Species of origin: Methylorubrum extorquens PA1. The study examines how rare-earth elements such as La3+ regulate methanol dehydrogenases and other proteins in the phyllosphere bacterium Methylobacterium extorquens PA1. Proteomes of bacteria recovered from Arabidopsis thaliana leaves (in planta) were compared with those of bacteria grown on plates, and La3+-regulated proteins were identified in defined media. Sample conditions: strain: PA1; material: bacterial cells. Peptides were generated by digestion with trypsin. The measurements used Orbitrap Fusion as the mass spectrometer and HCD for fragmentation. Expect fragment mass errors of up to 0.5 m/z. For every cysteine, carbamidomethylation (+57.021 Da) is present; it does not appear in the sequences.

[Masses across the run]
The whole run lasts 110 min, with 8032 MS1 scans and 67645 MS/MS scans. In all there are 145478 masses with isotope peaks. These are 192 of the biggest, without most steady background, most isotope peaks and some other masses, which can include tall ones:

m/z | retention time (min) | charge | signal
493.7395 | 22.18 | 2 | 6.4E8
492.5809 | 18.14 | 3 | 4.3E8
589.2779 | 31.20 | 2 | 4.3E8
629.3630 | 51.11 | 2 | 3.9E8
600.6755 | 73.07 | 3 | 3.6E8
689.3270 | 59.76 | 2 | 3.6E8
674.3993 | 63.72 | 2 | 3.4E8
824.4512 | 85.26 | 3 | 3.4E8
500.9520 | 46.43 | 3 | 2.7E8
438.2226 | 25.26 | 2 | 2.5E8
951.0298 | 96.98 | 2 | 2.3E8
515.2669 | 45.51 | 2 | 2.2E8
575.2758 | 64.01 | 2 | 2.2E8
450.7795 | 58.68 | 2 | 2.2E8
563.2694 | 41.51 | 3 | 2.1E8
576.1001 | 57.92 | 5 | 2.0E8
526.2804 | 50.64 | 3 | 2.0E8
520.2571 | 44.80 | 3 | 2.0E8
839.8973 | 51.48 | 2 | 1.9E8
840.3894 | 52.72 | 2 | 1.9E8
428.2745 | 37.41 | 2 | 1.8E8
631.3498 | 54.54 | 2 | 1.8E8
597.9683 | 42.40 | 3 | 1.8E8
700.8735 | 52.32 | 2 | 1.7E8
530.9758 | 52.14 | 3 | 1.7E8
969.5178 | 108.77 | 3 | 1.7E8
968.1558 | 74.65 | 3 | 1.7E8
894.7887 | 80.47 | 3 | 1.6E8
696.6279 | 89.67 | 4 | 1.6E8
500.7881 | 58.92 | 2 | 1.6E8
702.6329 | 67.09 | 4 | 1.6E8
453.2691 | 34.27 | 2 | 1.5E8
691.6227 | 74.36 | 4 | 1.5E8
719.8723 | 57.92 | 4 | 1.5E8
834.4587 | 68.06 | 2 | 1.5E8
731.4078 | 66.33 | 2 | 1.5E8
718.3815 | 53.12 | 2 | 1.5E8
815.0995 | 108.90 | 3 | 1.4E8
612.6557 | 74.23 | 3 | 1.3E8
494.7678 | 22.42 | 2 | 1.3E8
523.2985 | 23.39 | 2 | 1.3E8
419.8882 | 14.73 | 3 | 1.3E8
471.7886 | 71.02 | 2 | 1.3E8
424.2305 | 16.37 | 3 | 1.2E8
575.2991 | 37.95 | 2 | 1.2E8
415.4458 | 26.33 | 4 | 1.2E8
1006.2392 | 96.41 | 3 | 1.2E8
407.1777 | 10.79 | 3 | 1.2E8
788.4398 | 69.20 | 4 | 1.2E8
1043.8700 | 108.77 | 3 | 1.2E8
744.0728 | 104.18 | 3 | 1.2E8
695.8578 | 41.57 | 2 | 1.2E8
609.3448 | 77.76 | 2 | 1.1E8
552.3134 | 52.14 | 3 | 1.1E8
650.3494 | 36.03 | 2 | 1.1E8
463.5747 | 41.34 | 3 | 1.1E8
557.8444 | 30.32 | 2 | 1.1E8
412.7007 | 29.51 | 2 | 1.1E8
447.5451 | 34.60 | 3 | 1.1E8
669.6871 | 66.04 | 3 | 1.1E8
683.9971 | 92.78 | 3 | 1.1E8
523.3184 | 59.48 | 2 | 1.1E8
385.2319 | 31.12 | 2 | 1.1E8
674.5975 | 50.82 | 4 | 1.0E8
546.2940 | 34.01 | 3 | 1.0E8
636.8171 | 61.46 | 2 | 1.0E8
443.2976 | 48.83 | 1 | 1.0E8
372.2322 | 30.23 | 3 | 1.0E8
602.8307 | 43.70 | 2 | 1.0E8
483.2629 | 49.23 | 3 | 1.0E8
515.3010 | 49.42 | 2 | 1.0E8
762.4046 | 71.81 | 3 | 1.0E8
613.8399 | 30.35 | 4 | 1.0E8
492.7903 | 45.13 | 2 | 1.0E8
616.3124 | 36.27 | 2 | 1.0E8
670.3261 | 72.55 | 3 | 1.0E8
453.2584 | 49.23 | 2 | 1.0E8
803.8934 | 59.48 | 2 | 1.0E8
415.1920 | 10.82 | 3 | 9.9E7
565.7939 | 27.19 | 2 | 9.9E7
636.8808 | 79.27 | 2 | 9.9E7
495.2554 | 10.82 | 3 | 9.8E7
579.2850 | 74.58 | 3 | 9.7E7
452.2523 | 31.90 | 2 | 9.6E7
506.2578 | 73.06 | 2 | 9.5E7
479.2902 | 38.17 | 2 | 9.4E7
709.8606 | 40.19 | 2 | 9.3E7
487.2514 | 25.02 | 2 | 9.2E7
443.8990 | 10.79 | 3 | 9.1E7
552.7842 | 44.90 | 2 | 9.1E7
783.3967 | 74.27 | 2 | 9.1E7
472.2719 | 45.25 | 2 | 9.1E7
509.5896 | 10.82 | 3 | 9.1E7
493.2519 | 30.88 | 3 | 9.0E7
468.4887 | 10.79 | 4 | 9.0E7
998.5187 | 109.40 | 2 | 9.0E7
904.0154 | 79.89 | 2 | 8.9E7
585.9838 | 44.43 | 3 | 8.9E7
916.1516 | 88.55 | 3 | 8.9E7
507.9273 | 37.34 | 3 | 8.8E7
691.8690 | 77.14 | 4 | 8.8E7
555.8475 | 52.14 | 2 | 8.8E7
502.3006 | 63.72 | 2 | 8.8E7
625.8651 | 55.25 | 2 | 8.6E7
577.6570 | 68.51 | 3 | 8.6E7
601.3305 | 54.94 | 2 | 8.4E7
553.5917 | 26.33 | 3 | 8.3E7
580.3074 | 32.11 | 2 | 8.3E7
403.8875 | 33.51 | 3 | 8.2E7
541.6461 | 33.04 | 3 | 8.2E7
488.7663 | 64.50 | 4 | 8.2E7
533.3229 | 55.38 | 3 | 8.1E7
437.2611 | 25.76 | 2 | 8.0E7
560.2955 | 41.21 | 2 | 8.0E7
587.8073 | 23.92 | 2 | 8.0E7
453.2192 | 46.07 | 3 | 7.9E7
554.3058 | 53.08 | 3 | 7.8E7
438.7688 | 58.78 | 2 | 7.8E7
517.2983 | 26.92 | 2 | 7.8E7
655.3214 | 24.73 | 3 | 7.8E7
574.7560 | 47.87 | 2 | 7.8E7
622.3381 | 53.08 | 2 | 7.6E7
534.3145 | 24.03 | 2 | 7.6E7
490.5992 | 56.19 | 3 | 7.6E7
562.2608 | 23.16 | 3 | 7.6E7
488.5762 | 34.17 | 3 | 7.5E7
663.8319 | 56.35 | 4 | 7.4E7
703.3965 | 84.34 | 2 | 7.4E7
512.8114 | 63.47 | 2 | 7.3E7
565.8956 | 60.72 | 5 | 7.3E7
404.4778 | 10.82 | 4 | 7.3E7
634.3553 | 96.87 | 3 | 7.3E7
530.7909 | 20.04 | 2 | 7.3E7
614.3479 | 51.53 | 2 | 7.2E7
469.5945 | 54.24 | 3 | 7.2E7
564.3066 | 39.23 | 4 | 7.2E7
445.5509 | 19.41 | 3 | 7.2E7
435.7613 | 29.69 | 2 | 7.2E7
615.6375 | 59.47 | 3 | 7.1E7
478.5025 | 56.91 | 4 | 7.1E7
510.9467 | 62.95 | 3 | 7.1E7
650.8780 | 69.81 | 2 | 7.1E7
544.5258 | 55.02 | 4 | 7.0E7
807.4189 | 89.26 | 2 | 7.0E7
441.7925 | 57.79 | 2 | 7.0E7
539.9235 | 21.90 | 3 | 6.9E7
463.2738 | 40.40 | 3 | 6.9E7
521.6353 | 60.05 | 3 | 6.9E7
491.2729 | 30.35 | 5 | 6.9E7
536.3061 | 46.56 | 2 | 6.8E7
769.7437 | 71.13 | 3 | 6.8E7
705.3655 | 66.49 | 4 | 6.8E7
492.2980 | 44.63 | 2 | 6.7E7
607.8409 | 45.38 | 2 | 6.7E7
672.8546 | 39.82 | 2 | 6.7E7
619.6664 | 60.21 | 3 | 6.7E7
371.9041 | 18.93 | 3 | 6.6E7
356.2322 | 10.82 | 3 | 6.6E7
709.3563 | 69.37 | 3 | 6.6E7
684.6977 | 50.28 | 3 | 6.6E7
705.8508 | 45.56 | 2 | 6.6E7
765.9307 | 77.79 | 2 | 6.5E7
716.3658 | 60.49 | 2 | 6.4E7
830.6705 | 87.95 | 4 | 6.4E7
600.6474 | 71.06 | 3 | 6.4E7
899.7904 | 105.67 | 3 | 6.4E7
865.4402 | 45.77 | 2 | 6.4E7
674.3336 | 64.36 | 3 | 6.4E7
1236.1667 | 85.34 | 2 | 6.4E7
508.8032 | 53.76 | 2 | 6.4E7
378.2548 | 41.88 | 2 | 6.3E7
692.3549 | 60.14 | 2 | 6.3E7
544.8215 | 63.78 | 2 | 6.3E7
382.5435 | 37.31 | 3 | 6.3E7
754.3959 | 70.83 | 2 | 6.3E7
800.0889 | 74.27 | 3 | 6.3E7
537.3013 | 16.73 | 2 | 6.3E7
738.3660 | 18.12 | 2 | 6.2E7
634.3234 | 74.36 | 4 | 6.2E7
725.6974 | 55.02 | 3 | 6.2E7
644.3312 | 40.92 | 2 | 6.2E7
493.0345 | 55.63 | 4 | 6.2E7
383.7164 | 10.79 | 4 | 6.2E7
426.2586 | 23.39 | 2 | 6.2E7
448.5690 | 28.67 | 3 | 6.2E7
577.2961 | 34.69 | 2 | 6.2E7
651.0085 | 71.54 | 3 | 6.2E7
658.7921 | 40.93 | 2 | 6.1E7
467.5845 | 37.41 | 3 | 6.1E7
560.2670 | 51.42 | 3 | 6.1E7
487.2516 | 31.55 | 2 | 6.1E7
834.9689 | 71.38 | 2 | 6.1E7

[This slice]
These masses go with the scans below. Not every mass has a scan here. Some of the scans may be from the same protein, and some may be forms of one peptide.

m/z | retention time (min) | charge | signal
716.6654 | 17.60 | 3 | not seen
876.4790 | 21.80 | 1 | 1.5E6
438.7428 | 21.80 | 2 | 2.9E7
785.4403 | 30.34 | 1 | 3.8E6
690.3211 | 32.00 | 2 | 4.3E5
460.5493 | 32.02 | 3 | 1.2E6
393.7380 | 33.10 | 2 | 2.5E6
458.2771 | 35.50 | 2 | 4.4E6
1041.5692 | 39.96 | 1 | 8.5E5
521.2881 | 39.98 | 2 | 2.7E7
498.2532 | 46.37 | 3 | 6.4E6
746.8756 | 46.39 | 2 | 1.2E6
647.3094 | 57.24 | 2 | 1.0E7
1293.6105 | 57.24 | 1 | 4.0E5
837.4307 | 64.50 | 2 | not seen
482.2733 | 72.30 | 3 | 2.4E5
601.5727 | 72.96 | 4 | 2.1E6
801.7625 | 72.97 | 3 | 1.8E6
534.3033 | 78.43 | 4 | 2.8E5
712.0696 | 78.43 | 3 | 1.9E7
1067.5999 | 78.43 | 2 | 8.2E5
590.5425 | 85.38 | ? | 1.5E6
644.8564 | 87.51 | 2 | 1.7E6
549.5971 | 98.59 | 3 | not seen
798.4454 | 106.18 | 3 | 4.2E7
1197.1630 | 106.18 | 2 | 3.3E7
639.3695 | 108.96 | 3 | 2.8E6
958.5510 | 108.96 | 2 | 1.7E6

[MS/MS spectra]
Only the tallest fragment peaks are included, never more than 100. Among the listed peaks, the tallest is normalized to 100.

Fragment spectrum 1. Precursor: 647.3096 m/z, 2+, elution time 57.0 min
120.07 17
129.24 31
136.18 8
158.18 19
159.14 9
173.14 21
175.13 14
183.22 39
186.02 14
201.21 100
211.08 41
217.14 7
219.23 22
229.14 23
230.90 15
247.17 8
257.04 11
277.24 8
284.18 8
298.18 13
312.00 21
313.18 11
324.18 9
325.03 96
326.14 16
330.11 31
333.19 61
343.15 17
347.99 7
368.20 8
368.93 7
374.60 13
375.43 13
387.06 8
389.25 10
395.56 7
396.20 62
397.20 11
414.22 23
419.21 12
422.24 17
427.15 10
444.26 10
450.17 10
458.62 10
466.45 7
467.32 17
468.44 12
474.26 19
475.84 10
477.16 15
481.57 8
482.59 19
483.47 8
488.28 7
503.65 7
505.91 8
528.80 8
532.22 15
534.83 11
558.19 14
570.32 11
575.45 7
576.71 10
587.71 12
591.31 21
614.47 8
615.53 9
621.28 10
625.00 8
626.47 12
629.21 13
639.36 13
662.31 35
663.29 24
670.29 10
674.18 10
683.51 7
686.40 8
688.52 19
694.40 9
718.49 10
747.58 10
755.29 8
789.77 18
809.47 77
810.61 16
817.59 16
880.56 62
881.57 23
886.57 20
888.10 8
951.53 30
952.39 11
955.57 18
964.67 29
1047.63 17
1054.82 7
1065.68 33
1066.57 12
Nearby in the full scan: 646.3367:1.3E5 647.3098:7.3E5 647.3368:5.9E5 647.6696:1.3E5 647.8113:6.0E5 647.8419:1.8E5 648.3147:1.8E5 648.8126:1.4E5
Possible identities:
  EVNAAFAEEWK | 99%
Protein: Sulfate ABC transporter substrate-binding protein (KEC54_03190, A0AAX3WGA7, Methylorubrum extorquens)
Fragment ions: 120.07 = imm F, 159.14 = imm W, 201.21 = a2, 211.08 = b2-H2O, 229.14 = b2, 333.19 = y2, 343.15 = b3, 396.20 = b4-H2O, 414.22 = b4, 444.26 = y3-H2O, 467.32 = b5-H2O or y8-H2O++, 591.31 = y4, 662.31 = y5, 686.40 = b7-NH3, 809.47 = y6, 810.61 = y6 isotope, 880.56 = y7, 881.57 = y7 isotope, 951.53 = y8, 952.39 = y8 isotope, 1065.68 = y9, 1066.57 = y9 isotope

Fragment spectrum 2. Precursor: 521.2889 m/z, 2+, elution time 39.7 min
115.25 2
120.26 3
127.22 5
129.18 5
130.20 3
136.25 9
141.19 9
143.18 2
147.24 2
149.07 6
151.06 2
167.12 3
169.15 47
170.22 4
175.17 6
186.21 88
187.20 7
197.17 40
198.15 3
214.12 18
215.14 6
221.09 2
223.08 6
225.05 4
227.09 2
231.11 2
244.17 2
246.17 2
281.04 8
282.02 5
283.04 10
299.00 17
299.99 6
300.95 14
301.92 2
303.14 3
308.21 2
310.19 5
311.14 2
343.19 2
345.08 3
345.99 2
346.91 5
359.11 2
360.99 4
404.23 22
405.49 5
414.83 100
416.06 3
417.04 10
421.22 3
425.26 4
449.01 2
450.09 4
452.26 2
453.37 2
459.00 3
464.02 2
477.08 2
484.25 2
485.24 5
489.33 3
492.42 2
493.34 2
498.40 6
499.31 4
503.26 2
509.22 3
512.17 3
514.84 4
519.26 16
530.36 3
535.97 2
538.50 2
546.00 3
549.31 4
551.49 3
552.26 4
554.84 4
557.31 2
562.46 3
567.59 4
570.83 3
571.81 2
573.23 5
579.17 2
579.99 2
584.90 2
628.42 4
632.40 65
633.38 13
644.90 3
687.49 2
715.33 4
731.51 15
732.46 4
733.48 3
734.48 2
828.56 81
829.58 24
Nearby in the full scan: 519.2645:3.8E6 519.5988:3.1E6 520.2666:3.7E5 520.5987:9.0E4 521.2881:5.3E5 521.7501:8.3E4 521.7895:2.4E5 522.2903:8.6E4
Possible identities:
  NVPVLDTGAR | 99%
Protein: Sulfate ABC transporter substrate-binding protein (KEC54_03190, A0AAX3WGA7, Methylorubrum extorquens)
Fragment ions: 175.17 = y1, 186.21 = a2, 197.17 = b2-NH3, 214.12 = b2, 246.17 = y2, 303.14 = y3, 404.23 = y4, 414.83 = y8++, 519.26 = y5, 632.40 = y6, 633.38 = y6 isotope, 731.51 = y7, 732.46 = y7 isotope, 828.56 = y8, 829.58 = y8 isotope

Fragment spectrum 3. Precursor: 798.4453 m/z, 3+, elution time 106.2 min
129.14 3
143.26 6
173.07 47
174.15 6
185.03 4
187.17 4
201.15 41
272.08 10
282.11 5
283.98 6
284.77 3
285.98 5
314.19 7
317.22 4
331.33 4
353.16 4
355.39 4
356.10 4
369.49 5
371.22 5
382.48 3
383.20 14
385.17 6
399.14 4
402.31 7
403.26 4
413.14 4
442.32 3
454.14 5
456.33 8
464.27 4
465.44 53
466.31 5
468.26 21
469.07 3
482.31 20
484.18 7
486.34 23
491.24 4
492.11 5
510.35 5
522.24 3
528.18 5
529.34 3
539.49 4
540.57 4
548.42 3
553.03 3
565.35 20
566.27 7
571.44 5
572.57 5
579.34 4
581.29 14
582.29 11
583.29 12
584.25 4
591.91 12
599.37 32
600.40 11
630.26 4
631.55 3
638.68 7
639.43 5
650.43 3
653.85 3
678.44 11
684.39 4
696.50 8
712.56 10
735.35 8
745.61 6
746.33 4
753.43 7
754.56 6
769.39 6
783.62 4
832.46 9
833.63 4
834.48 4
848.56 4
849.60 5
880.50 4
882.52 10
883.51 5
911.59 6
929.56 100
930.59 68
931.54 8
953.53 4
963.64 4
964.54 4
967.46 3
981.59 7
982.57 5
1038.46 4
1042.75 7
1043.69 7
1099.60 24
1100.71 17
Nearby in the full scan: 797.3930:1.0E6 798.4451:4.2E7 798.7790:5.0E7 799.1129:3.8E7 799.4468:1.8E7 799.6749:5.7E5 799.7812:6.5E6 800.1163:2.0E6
Possible identities:
  TVIDGIPADVVTLGIPSDIDAIAK | 98%
Protein: Sulfate ABC transporter substrate-binding protein (KEC54_03190, A0AAX3WGA7, Methylorubrum extorquens)
Fragment ions: 129.14 = y1-H2O, 173.07 = a2, 201.15 = b2, 331.33 = y3, 402.31 = y4, 465.44 = y9++, 468.26 = b5-H2O, 469.07 = b5-H2O isotope, 486.34 = b5, 581.29 = b6-H2O, 599.37 = b6, 600.40 = b6 isotope, 678.44 = b7-H2O, 696.50 = b7, 832.46 = y8, 833.63 = y8 isotope, 849.60 = y17++, 882.52 = b9, 883.51 = b9 isotope, 929.56 = y9, 930.59 = y9 isotope, 981.59 = b10, 982.57 = b10 isotope, 1099.60 = y11, 1100.71 = y11 isotope

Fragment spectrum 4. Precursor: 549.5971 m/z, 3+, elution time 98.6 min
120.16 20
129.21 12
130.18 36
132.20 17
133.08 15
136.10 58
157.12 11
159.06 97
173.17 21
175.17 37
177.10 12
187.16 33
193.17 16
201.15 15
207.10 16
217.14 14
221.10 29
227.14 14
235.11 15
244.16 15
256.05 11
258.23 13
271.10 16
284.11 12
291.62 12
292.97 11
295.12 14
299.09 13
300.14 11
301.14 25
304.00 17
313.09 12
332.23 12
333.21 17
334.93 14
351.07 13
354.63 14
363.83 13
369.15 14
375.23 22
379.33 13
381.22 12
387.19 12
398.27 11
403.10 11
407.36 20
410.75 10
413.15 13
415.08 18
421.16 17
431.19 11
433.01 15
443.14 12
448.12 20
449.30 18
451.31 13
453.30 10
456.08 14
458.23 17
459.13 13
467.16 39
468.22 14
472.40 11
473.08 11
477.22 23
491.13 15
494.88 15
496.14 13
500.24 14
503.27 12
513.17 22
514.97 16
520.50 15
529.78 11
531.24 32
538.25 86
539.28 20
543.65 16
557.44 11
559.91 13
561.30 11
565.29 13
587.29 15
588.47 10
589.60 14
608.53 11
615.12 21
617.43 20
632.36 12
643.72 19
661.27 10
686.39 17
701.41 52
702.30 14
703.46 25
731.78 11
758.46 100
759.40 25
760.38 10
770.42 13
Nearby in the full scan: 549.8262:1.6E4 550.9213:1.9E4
Possible identities:
  WNFLAAWGYAYER | 99%
Protein: Sulfate ABC transporter substrate-binding protein (KEC54_03190, A0AAX3WGA7, Methylorubrum extorquens)
Fragment ions: 120.16 = imm F, 136.10 = imm Y, 159.06 = imm W, 175.17 = y1, 301.14 = b2, 448.12 = b3, 467.16 = y3, 468.22 = y3 isotope, 538.25 = y4, 539.28 = y4 isotope, 561.30 = b4, 632.36 = b5, 701.41 = y5, 702.30 = y5 isotope, 703.46 = b6, 758.46 = y6, 759.40 = y6 isotope

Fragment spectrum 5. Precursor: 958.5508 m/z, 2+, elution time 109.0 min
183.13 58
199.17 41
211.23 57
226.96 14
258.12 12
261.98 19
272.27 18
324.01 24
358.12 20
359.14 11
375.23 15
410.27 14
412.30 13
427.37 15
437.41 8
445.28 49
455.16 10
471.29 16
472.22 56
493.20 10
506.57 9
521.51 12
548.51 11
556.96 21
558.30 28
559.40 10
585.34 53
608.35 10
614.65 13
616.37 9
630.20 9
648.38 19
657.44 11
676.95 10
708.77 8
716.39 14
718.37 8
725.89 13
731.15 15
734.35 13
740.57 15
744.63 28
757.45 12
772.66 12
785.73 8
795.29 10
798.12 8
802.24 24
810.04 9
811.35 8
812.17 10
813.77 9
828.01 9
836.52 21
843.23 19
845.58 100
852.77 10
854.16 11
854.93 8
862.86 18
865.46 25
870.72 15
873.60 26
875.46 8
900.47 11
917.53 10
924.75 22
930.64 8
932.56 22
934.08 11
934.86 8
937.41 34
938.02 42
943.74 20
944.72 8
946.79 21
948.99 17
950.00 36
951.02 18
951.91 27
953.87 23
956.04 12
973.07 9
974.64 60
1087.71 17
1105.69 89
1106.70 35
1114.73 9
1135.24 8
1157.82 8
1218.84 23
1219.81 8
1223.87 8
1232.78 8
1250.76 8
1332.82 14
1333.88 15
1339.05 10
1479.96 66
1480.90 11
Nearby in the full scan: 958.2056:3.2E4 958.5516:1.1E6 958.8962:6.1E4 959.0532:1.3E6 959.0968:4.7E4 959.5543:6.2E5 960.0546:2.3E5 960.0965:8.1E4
Possible identities:
  ILPIFNIMTESVLGLQK | 99%
Protein: Putative hydrolase (TK0001_1400, A0A1P8QPI9, Methylorubrum extorquens)
Fragment ions: 199.17 = a2, 427.37 = y4-H2O, 437.41 = b4, 445.28 = y4, 558.30 = y5, 559.40 = y5 isotope, 657.44 = y6, 740.57 = y13++, 744.63 = y7, 845.58 = y15++, 873.60 = y8, 950.00 = precursor-H2O++, 974.64 = y9, 1087.71 = y10-H2O, 1105.69 = y10, 1106.70 = y10 isotope, 1218.84 = y11, 1219.81 = y11 isotope, 1332.82 = y12, 1333.88 = y12 isotope, 1479.96 = y13, 1480.90 = y13 isotope

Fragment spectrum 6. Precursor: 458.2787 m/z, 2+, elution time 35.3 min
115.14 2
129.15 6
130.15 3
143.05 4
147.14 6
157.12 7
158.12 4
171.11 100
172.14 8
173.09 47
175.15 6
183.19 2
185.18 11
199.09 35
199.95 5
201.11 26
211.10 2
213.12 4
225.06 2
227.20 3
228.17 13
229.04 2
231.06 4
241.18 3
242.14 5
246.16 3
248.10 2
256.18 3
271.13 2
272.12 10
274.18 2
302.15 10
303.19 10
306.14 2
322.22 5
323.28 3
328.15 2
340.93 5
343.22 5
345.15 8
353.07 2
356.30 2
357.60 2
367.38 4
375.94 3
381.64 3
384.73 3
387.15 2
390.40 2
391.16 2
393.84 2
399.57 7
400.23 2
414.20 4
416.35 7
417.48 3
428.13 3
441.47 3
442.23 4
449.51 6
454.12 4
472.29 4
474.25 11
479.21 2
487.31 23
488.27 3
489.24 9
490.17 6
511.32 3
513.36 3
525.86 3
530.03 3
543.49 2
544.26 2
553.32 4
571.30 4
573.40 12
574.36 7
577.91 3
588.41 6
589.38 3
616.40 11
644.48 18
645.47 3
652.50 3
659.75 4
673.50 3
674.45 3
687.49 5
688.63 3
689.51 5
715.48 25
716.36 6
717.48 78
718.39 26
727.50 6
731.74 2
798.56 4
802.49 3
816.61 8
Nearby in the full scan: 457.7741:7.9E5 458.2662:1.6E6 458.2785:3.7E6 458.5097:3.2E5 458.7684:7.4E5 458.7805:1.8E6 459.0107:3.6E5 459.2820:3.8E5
Possible identities:
  VVTEALGVK | 99%
Protein: Putative hydrolase (TK0001_1400, A0A1P8QPI9, Methylorubrum extorquens)
Fragment ions: 129.15 = y1-H2O, 147.14 = y1, 171.11 = a2, 199.09 = b2, 228.17 = y2-H2O, 246.16 = y2, 272.12 = a3, 303.19 = y3, 416.35 = y4, 487.31 = y5, 488.27 = y5 isotope, 616.40 = y6, 717.48 = y7, 718.39 = y7 isotope, 816.61 = y8

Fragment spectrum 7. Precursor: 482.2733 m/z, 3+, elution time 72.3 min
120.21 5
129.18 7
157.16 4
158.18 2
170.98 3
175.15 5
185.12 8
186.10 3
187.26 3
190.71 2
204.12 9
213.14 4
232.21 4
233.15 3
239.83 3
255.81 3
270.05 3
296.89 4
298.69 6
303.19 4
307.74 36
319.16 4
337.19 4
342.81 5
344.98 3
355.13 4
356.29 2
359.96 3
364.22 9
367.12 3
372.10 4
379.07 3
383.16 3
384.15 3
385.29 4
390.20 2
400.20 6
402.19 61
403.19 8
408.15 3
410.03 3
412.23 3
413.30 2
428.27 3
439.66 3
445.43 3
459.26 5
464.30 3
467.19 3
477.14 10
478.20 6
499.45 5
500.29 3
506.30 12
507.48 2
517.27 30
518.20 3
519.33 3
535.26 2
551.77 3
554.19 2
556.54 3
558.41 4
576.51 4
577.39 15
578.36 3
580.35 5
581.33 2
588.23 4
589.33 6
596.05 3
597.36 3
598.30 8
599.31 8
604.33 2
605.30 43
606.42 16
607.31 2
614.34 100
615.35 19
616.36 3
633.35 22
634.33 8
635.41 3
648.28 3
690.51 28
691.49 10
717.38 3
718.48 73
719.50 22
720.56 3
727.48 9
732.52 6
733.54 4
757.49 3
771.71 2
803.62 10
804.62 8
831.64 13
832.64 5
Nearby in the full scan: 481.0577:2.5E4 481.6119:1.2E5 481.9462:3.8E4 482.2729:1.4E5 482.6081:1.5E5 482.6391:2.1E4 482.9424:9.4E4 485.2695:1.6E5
Possible identities:
  RWYVILPDGLGR | 99%
Protein: Putative hydrolase (TK0001_1400, A0A1P8QPI9, Methylorubrum extorquens)
Fragment ions: 129.18 = a1, 175.15 = y1, 232.21 = y2, 307.74 = y6++, 364.22 = y7++, 402.19 = y4, 403.19 = y4 isotope, 506.30 = b3, 507.48 = b3 isotope, 517.27 = y5, 518.20 = y5 isotope, 577.39 = a4, 598.30 = b10-H2O++, 605.30 = b4, 606.42 = b4 isotope, 614.34 = y6, 615.35 = y6 isotope, 690.51 = a5, 718.48 = b5, 719.50 = b5 isotope, 727.48 = y7, 831.64 = b6, 832.64 = b6 isotope

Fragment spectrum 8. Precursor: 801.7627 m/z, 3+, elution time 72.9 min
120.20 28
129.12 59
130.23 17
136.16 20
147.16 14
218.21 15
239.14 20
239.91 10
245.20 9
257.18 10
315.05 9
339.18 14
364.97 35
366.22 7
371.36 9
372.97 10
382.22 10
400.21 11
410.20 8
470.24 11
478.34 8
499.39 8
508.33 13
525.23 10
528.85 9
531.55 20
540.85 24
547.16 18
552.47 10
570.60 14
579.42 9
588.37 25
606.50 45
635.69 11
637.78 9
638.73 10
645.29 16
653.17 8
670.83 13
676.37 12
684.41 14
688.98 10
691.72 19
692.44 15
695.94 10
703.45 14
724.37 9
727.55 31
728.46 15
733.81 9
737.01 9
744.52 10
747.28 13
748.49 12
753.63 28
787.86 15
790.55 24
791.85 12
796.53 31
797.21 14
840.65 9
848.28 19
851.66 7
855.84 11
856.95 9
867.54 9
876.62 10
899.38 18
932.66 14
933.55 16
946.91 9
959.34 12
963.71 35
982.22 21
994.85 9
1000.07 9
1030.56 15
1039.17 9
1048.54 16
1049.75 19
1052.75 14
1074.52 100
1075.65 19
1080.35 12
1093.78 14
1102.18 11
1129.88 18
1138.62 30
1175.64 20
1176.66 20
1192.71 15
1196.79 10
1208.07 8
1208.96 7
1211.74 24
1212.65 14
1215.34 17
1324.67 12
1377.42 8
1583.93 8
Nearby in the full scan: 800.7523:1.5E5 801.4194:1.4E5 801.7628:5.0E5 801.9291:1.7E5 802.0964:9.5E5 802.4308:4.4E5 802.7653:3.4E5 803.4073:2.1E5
Possible identities:
  KQAEAYLQFLYGDKAQAIFAK | 99%
Protein: Sulfate ABC transporter substrate-binding protein (KEC54_03190, A0AAX3WGA7, Methylorubrum extorquens)
Fragment ions: 120.20 = imm F, 129.12 = b2++ or y1-H2O, 136.16 = imm Y, 147.16 = y1, 218.21 = y2, 239.14 = b2-H2O, 257.18 = b2, 364.97 = y3, 478.34 = y4, 525.23 = y10++, 606.50 = y11++, 727.55 = y13-H2O++, 876.62 = y8, 932.66 = b8, 963.71 = b17++, 1048.54 = y10, 1074.52 = y19++, 1093.78 = b19++, 1192.71 = b10, 1211.74 = y11, 1212.65 = y11 isotope, 1324.67 = y12

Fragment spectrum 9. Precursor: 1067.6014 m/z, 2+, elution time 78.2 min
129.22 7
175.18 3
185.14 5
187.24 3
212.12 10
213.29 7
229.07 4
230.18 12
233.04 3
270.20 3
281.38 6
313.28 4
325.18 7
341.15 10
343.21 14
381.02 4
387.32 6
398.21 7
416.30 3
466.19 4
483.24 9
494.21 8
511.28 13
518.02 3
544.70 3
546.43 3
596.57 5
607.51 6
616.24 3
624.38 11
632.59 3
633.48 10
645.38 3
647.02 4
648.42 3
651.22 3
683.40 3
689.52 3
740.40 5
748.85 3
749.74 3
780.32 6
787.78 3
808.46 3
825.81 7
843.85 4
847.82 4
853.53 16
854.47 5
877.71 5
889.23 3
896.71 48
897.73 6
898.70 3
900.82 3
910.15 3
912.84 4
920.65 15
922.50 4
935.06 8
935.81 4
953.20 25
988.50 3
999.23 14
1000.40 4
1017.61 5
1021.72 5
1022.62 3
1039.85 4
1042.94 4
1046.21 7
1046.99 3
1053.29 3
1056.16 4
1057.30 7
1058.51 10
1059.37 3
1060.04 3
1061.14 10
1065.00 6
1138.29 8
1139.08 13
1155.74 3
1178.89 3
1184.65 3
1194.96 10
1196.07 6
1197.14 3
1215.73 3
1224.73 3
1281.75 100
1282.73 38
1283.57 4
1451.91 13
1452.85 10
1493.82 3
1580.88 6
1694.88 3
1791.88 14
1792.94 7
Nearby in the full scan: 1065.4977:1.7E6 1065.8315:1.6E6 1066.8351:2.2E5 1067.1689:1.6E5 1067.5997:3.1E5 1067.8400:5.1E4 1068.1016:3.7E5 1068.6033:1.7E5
Possible identities:
  TKLPNEGLPYTSTVVFLVR | 99%
Protein: Sulfate ABC transporter substrate-binding protein (KEC54_03190, A0AAX3WGA7, Methylorubrum extorquens)
Fragment ions: 175.18 = y1, 212.12 = b2-H2O, 230.18 = b2, 325.18 = b3-H2O, 343.21 = b3, 387.32 = y3, 511.28 = y9++, 633.48 = y5, 683.40 = b6, 740.40 = b7, 853.53 = b8, 854.47 = b8 isotope, 896.71 = y16++, 920.65 = y8, 953.20 = y17++, 1021.72 = y9, 1022.62 = y9 isotope, 1058.51 = precursor-H2O++, 1184.65 = y10, 1281.75 = y11, 1282.73 = y11 isotope, 1451.91 = y13, 1452.85 = y13 isotope, 1580.88 = y14, 1694.88 = y15, 1791.88 = y16, 1792.94 = y16 isotope

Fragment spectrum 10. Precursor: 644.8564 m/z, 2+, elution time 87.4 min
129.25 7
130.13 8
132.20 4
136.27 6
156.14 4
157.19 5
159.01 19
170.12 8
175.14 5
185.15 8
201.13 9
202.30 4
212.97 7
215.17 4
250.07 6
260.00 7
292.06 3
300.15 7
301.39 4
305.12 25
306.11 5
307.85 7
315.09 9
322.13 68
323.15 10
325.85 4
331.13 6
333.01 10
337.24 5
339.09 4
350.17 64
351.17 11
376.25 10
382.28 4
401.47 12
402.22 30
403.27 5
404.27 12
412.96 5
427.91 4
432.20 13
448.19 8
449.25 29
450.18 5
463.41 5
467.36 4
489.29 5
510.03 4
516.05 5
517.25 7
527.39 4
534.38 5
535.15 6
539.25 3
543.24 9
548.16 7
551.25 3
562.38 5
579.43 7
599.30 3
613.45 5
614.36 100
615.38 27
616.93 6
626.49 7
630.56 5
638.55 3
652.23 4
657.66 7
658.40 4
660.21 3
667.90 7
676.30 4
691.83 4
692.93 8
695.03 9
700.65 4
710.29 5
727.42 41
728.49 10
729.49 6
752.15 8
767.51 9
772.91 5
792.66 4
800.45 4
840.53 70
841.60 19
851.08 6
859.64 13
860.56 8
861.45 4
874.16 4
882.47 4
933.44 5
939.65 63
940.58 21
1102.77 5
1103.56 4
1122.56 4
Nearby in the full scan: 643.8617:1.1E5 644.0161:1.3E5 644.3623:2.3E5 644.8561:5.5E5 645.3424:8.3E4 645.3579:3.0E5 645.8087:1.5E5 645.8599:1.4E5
Against scan 7, the neutral mass is about 156.10 Da lighter. Recurring here: scan 7's y1, y4, y5, y6 and y7. Shifted by that mass: scan 7's b3 to 350.17 (b2 here), b4 to 449.25 (b3 here), b5 to 562.38 (b4 here).
Possible identities:
  WYVILPDGLGR | 99%
Protein: Putative hydrolase (TK0001_1400, A0A1P8QPI9, Methylorubrum extorquens)
Fragment ions: 157.19 = y1-H2O, 175.14 = y1, 215.17 = y2-NH3, 322.13 = a2, 350.17 = b2, 351.17 = b2 isotope, 402.22 = y4, 403.27 = y4 isotope, 432.20 = b3-NH3, 449.25 = b3, 450.18 = b3 isotope, 517.25 = y5, 534.38 = a4, 562.38 = b4, 614.36 = y6, 615.38 = y6 isotope, 727.42 = y7, 728.49 = y7 isotope, 840.53 = y8, 841.60 = y8 isotope, 939.65 = y9, 940.58 = y9 isotope

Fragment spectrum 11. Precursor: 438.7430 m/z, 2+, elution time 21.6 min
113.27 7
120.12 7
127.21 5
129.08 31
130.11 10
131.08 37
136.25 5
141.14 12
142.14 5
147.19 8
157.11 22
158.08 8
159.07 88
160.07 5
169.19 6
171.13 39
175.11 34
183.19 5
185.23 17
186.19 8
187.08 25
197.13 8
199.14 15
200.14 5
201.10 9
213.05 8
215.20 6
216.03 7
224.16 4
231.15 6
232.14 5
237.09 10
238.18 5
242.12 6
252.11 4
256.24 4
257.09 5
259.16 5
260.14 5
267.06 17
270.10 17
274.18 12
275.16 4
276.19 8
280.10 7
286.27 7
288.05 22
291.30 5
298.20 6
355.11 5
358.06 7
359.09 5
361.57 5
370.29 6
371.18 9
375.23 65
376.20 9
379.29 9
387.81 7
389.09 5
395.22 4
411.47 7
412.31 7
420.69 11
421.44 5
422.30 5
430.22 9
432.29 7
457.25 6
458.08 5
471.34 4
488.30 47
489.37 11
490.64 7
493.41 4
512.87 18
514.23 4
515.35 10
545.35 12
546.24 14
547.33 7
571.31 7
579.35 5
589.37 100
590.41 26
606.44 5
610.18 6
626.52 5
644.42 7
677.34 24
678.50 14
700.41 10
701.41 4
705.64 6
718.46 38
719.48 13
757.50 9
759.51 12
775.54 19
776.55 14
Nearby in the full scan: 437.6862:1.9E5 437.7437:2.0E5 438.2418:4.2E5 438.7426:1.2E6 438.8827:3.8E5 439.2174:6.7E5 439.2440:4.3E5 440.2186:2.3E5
Possible identities:
  TGETITVR | 99%
Protein: Sulfate ABC transporter substrate-binding protein (KEC54_03190, A0AAX3WGA7, Methylorubrum extorquens)
Fragment ions: 131.08 = a2, 141.14 = b2-H2O, 157.11 = y1-H2O, 159.07 = b2, 175.11 = y1, 260.14 = a3, 270.10 = b3-H2O, 274.18 = y2, 288.05 = b3, 371.18 = b4-H2O, 375.23 = y3, 376.20 = y3 isotope, 389.09 = b4, 488.30 = y4, 489.37 = y4 isotope, 571.31 = y5-H2O, 589.37 = y5, 590.41 = y5 isotope, 700.41 = y6-H2O, 718.46 = y6, 719.48 = y6 isotope, 775.54 = y7

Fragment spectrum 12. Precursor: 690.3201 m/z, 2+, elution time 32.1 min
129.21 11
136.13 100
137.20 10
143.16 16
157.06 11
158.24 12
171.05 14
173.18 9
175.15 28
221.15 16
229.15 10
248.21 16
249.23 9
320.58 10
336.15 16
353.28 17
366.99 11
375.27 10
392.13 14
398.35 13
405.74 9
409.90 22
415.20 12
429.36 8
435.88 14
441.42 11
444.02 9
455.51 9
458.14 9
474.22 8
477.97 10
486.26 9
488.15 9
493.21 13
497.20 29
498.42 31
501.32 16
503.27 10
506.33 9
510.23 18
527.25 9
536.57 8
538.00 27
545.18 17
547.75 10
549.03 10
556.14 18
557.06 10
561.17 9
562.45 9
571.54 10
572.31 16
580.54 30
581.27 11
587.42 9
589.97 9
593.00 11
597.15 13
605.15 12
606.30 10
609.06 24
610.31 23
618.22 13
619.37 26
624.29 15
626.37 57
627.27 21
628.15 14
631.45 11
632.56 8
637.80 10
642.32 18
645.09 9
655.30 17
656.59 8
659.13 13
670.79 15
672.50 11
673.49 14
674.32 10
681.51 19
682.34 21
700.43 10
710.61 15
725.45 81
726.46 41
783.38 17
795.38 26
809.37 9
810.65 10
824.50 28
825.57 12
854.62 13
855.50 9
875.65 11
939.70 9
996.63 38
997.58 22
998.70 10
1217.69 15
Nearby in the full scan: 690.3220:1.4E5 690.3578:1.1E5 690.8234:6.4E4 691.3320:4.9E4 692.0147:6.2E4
Possible identities:
  YGYGDVVEGQHR | 99%
Protein: Putative hydrolase (TK0001_1400, A0A1P8QPI9, Methylorubrum extorquens)
Fragment ions: 175.15 = y1, 221.15 = b2, 497.20 = y4, 556.14 = b5, 580.54 = y10++, 626.37 = y5, 627.27 = y5 isotope, 655.30 = b6, 681.51 = precursor-H2O++, 725.45 = y6, 726.46 = y6 isotope, 824.50 = y7, 825.57 = y7 isotope, 996.63 = y9, 997.58 = y9 isotope

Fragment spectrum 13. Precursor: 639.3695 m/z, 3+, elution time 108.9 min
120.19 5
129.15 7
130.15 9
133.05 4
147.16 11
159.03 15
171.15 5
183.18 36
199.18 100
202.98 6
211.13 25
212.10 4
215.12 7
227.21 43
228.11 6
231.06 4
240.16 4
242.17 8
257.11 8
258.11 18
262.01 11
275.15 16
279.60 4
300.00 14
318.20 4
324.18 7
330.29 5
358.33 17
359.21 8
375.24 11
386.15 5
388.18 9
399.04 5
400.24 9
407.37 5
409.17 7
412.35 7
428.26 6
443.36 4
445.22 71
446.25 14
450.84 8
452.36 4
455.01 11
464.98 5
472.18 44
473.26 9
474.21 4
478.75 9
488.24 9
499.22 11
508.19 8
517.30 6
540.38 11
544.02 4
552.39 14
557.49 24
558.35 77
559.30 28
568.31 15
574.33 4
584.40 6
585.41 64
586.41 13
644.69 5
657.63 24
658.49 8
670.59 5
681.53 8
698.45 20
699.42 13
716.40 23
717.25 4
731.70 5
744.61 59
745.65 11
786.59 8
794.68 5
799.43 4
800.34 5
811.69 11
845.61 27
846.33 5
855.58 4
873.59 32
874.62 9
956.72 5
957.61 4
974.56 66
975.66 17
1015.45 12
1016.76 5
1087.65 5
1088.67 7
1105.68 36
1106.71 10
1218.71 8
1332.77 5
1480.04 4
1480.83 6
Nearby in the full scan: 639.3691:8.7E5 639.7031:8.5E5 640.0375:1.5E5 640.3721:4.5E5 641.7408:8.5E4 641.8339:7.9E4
Same neutral mass as scan 5, at another charge and at about the same time. The peaks in common include that scan's y6, y7, y8, y9, y10, y11, y12 and y15++.
Possible identities:
  ILPIFNIMTESVLGLQK | 99%
Protein: Putative hydrolase (TK0001_1400, A0A1P8QPI9, Methylorubrum extorquens)
Fragment ions: 120.19 = imm F, 129.15 = y1-H2O, 130.15 = y1-NH3, 147.16 = y1, 199.18 = a2, 227.21 = b2, 257.11 = y2-H2O, 258.11 = y2-NH3, 275.15 = y2, 324.18 = b3, 388.18 = y3, 445.22 = y4, 446.25 = y4 isotope, 472.18 = b8++, 488.24 = y9++, 540.38 = y5-H2O, 558.35 = y5, 559.30 = y5 isotope, 584.40 = b5, 657.63 = y6, 658.49 = y6 isotope, 681.53 = b6-NH3, 698.45 = b6, 744.61 = y7, 745.65 = y7 isotope, 811.69 = b7, 845.61 = y15++, 873.59 = y8, 874.62 = y8 isotope, 974.56 = y9, 975.66 = y9 isotope, 1087.65 = y10-H2O, 1105.68 = y10, 1106.71 = y10 isotope, 1218.71 = y11, 1332.77 = y12

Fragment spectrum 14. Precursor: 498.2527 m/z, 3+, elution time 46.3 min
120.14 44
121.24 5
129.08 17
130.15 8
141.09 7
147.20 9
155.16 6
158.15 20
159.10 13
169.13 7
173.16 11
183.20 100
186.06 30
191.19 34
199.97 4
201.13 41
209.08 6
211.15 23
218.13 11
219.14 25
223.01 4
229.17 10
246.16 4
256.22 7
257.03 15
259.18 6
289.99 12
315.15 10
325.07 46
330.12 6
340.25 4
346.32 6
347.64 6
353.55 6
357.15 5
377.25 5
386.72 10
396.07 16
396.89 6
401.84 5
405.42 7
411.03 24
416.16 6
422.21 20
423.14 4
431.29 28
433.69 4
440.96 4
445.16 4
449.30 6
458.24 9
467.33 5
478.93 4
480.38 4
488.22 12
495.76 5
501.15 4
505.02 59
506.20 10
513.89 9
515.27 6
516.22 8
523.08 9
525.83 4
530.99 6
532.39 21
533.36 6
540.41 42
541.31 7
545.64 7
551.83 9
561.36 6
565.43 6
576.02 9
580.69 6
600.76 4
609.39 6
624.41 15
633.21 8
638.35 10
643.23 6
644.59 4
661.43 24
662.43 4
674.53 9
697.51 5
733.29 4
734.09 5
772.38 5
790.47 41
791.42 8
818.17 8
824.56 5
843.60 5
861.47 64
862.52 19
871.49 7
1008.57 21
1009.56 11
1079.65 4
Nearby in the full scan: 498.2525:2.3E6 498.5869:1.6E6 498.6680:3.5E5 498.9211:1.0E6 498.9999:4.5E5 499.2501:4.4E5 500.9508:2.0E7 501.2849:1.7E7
Compared with scan 1, this peptide measures about 199.13 Da heavier. Recurring here: scan 1's b2. Shifted by that mass: scan 1's y2 to 532.39 (y4 here), y4 to 790.47 (y6 here), y5 to 861.47 (y7 here), y6 to 1008.57 (y8 here), y7 to 1079.65 (y9 here).
Possible identities:
  EVNAAFAEEWKAK | 99%
Protein: Sulfate ABC transporter substrate-binding protein (KEC54_03190, A0AAX3WGA7, Methylorubrum extorquens)
Fragment ions: 120.14 = imm F, 129.08 = y1-H2O, 147.20 = y1, 159.10 = imm W, 201.13 = a2, 211.15 = b2-H2O, 218.13 = y2, 229.17 = b2, 315.15 = a3, 346.32 = y3, 386.72 = y6-H2O++, 396.07 = y6++, 431.29 = y7++, 467.33 = b5-H2O, 505.02 = y8++, 532.39 = y4, 533.36 = y4 isotope, 540.41 = y9++, 576.02 = y10++, 633.21 = y11++, 638.35 = b11++, 661.43 = y5, 662.43 = y5 isotope, 790.47 = y6, 791.42 = y6 isotope, 861.47 = y7, 862.52 = y7 isotope, 1008.57 = y8, 1009.56 = y8 isotope, 1079.65 = y9

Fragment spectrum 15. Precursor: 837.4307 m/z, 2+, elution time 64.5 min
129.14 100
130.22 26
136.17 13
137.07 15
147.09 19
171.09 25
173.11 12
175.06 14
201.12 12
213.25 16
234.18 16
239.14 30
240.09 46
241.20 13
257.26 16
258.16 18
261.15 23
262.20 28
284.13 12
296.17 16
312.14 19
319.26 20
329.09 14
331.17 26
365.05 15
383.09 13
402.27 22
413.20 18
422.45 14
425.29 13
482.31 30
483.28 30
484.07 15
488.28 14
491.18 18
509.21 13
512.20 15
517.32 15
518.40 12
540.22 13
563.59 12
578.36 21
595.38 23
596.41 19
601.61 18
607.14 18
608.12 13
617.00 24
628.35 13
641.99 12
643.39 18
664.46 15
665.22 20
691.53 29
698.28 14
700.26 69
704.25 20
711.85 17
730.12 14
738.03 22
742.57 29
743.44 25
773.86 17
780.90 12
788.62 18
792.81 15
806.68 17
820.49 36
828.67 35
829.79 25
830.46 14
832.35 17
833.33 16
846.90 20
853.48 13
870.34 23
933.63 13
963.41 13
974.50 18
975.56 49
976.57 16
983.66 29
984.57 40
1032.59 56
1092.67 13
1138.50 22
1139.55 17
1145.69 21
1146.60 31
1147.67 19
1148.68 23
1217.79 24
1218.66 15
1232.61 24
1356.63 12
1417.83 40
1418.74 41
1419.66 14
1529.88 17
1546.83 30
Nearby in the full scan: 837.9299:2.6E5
Relative to scan 8, the neutral mass is about 729.42 Da lighter. The peaks in common include that scan's b2 and y1. Shifted by that mass: scan 8's y10 to 319.26 (y3 here), y11 to 482.31 (y4 here), y12 to 595.38 (y5 here).
Possible identities:
  KQAEAYLQFLYGDK | 99%
Protein: Sulfate ABC transporter substrate-binding protein (KEC54_03190, A0AAX3WGA7, Methylorubrum extorquens)
Fragment ions: 129.14 = y1-H2O, 136.17 = imm Y, 147.09 = y1, 239.14 = b2-H2O, 257.26 = b2, 262.20 = y2, 319.26 = y3, 482.31 = y4, 578.36 = y5-NH3, 595.38 = y5, 691.53 = b6, 742.57 = y6, 828.67 = precursor-H2O++, 853.48 = y7-NH3, 983.66 = y8, 1146.60 = y9, 1147.67 = y9 isotope, 1217.79 = y10, 1218.66 = y10 isotope, 1417.83 = y12, 1418.74 = y12 isotope

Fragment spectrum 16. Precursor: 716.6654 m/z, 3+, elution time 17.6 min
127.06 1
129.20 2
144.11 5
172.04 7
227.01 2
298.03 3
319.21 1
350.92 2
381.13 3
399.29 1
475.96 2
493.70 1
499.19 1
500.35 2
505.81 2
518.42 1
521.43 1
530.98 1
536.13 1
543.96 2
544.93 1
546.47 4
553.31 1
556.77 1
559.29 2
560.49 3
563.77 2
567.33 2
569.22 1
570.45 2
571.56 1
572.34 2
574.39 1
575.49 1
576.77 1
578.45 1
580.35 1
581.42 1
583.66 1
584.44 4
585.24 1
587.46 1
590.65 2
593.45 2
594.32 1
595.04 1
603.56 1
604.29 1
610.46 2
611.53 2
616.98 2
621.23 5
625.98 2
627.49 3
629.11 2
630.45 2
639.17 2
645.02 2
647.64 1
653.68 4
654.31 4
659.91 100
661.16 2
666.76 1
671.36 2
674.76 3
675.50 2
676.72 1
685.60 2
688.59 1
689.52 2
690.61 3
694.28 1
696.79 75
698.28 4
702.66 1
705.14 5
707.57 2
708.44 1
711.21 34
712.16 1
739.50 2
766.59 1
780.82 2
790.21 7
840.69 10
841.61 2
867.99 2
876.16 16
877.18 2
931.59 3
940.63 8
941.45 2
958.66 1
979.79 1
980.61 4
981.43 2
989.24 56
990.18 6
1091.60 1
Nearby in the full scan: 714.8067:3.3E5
Possible identities:
  [+43.0058]-QPEATTEKESSSERPEGSR | 90%
Protein: Putative hydrolase (TK0001_1400, A0A1P8QPI9, Methylorubrum extorquens)
Fragment ions: 144.11 = a1, 172.04 = b1, 381.13 = b3-NH3, 546.47 = y10++, 659.91 = b12++ or y18+++, 671.36 = b6, 674.76 = y12++, 790.21 = y14++, 840.69 = y15++, 876.16 = y16++, 940.63 = y17++, 989.24 = y18++

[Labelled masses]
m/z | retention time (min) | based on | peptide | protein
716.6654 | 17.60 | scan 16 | [+43.0058]-QPEATTEKESSSERPEGSR | Putative hydrolase (A0A1P8QPI9)
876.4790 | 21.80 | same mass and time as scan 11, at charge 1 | TGETITVR | Sulfate ABC transporter substrate-binding protein (A0AAX3WGA7)
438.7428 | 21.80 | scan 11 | TGETITVR | Sulfate ABC transporter substrate-binding protein (A0AAX3WGA7)
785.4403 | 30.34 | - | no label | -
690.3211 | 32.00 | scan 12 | YGYGDVVEGQHR | Putative hydrolase (A0A1P8QPI9)
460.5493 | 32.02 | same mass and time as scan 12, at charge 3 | YGYGDVVEGQHR | Putative hydrolase (A0A1P8QPI9)
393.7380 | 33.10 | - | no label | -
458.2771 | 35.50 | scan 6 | VVTEALGVK | Putative hydrolase (A0A1P8QPI9)
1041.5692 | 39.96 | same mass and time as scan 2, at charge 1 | NVPVLDTGAR | Sulfate ABC transporter substrate-binding protein (A0AAX3WGA7)
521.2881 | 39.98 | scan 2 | NVPVLDTGAR | Sulfate ABC transporter substrate-binding protein (A0AAX3WGA7)
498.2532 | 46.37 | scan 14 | EVNAAFAEEWKAK | Sulfate ABC transporter substrate-binding protein (A0AAX3WGA7)
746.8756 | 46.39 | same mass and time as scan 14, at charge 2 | EVNAAFAEEWKAK | Sulfate ABC transporter substrate-binding protein (A0AAX3WGA7)
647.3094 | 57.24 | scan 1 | EVNAAFAEEWK | Sulfate ABC transporter substrate-binding protein (A0AAX3WGA7)
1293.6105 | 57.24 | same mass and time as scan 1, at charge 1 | EVNAAFAEEWK | Sulfate ABC transporter substrate-binding protein (A0AAX3WGA7)
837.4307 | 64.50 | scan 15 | KQAEAYLQFLYGDK | Sulfate ABC transporter substrate-binding protein (A0AAX3WGA7)
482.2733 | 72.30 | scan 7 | RWYVILPDGLGR | Putative hydrolase (A0A1P8QPI9)
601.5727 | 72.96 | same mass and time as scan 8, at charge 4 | KQAEAYLQFLYGDKAQAIFAK | Sulfate ABC transporter substrate-binding protein (A0AAX3WGA7)
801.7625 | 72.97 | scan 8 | KQAEAYLQFLYGDKAQAIFAK | Sulfate ABC transporter substrate-binding protein (A0AAX3WGA7)
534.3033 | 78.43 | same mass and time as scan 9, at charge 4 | TKLPNEGLPYTSTVVFLVR | Sulfate ABC transporter substrate-binding protein (A0AAX3WGA7)
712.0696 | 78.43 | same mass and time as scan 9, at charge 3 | TKLPNEGLPYTSTVVFLVR | Sulfate ABC transporter substrate-binding protein (A0AAX3WGA7)
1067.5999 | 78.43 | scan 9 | TKLPNEGLPYTSTVVFLVR | Sulfate ABC transporter substrate-binding protein (A0AAX3WGA7)
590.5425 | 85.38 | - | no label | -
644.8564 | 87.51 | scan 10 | WYVILPDGLGR | Putative hydrolase (A0A1P8QPI9)
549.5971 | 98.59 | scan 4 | WNFLAAWGYAYER | Sulfate ABC transporter substrate-binding protein (A0AAX3WGA7)
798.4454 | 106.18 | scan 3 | TVIDGIPADVVTLGIPSDIDAIAK | Sulfate ABC transporter substrate-binding protein (A0AAX3WGA7)
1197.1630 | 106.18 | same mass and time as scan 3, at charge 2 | TVIDGIPADVVTLGIPSDIDAIAK | Sulfate ABC transporter substrate-binding protein (A0AAX3WGA7)
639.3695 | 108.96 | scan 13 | ILPIFNIMTESVLGLQK | Putative hydrolase (A0A1P8QPI9)
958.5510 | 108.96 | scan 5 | ILPIFNIMTESVLGLQK | Putative hydrolase (A0A1P8QPI9)

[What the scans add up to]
- Scans 1, 2, 3, 4, 8, 9, 11, 14 and 15: 9 peptides of Sulfate ABC transporter substrate-binding protein (KEC54_03190, A0AAX3WGA7, Methylorubrum extorquens). These scans cover residues 60-80, 92-115, 126-144, 177-189, 207-216 and 279-299 of its 355 residues.
- Scans 5, 6, 7, 10, 12, 13 and 16: 6 peptides of Putative hydrolase (TK0001_1400, A0A1P8QPI9, Methylorubrum extorquens). These scans cover residues 118-129, 146-166, 241-257 and 369-387 of its 387 residues.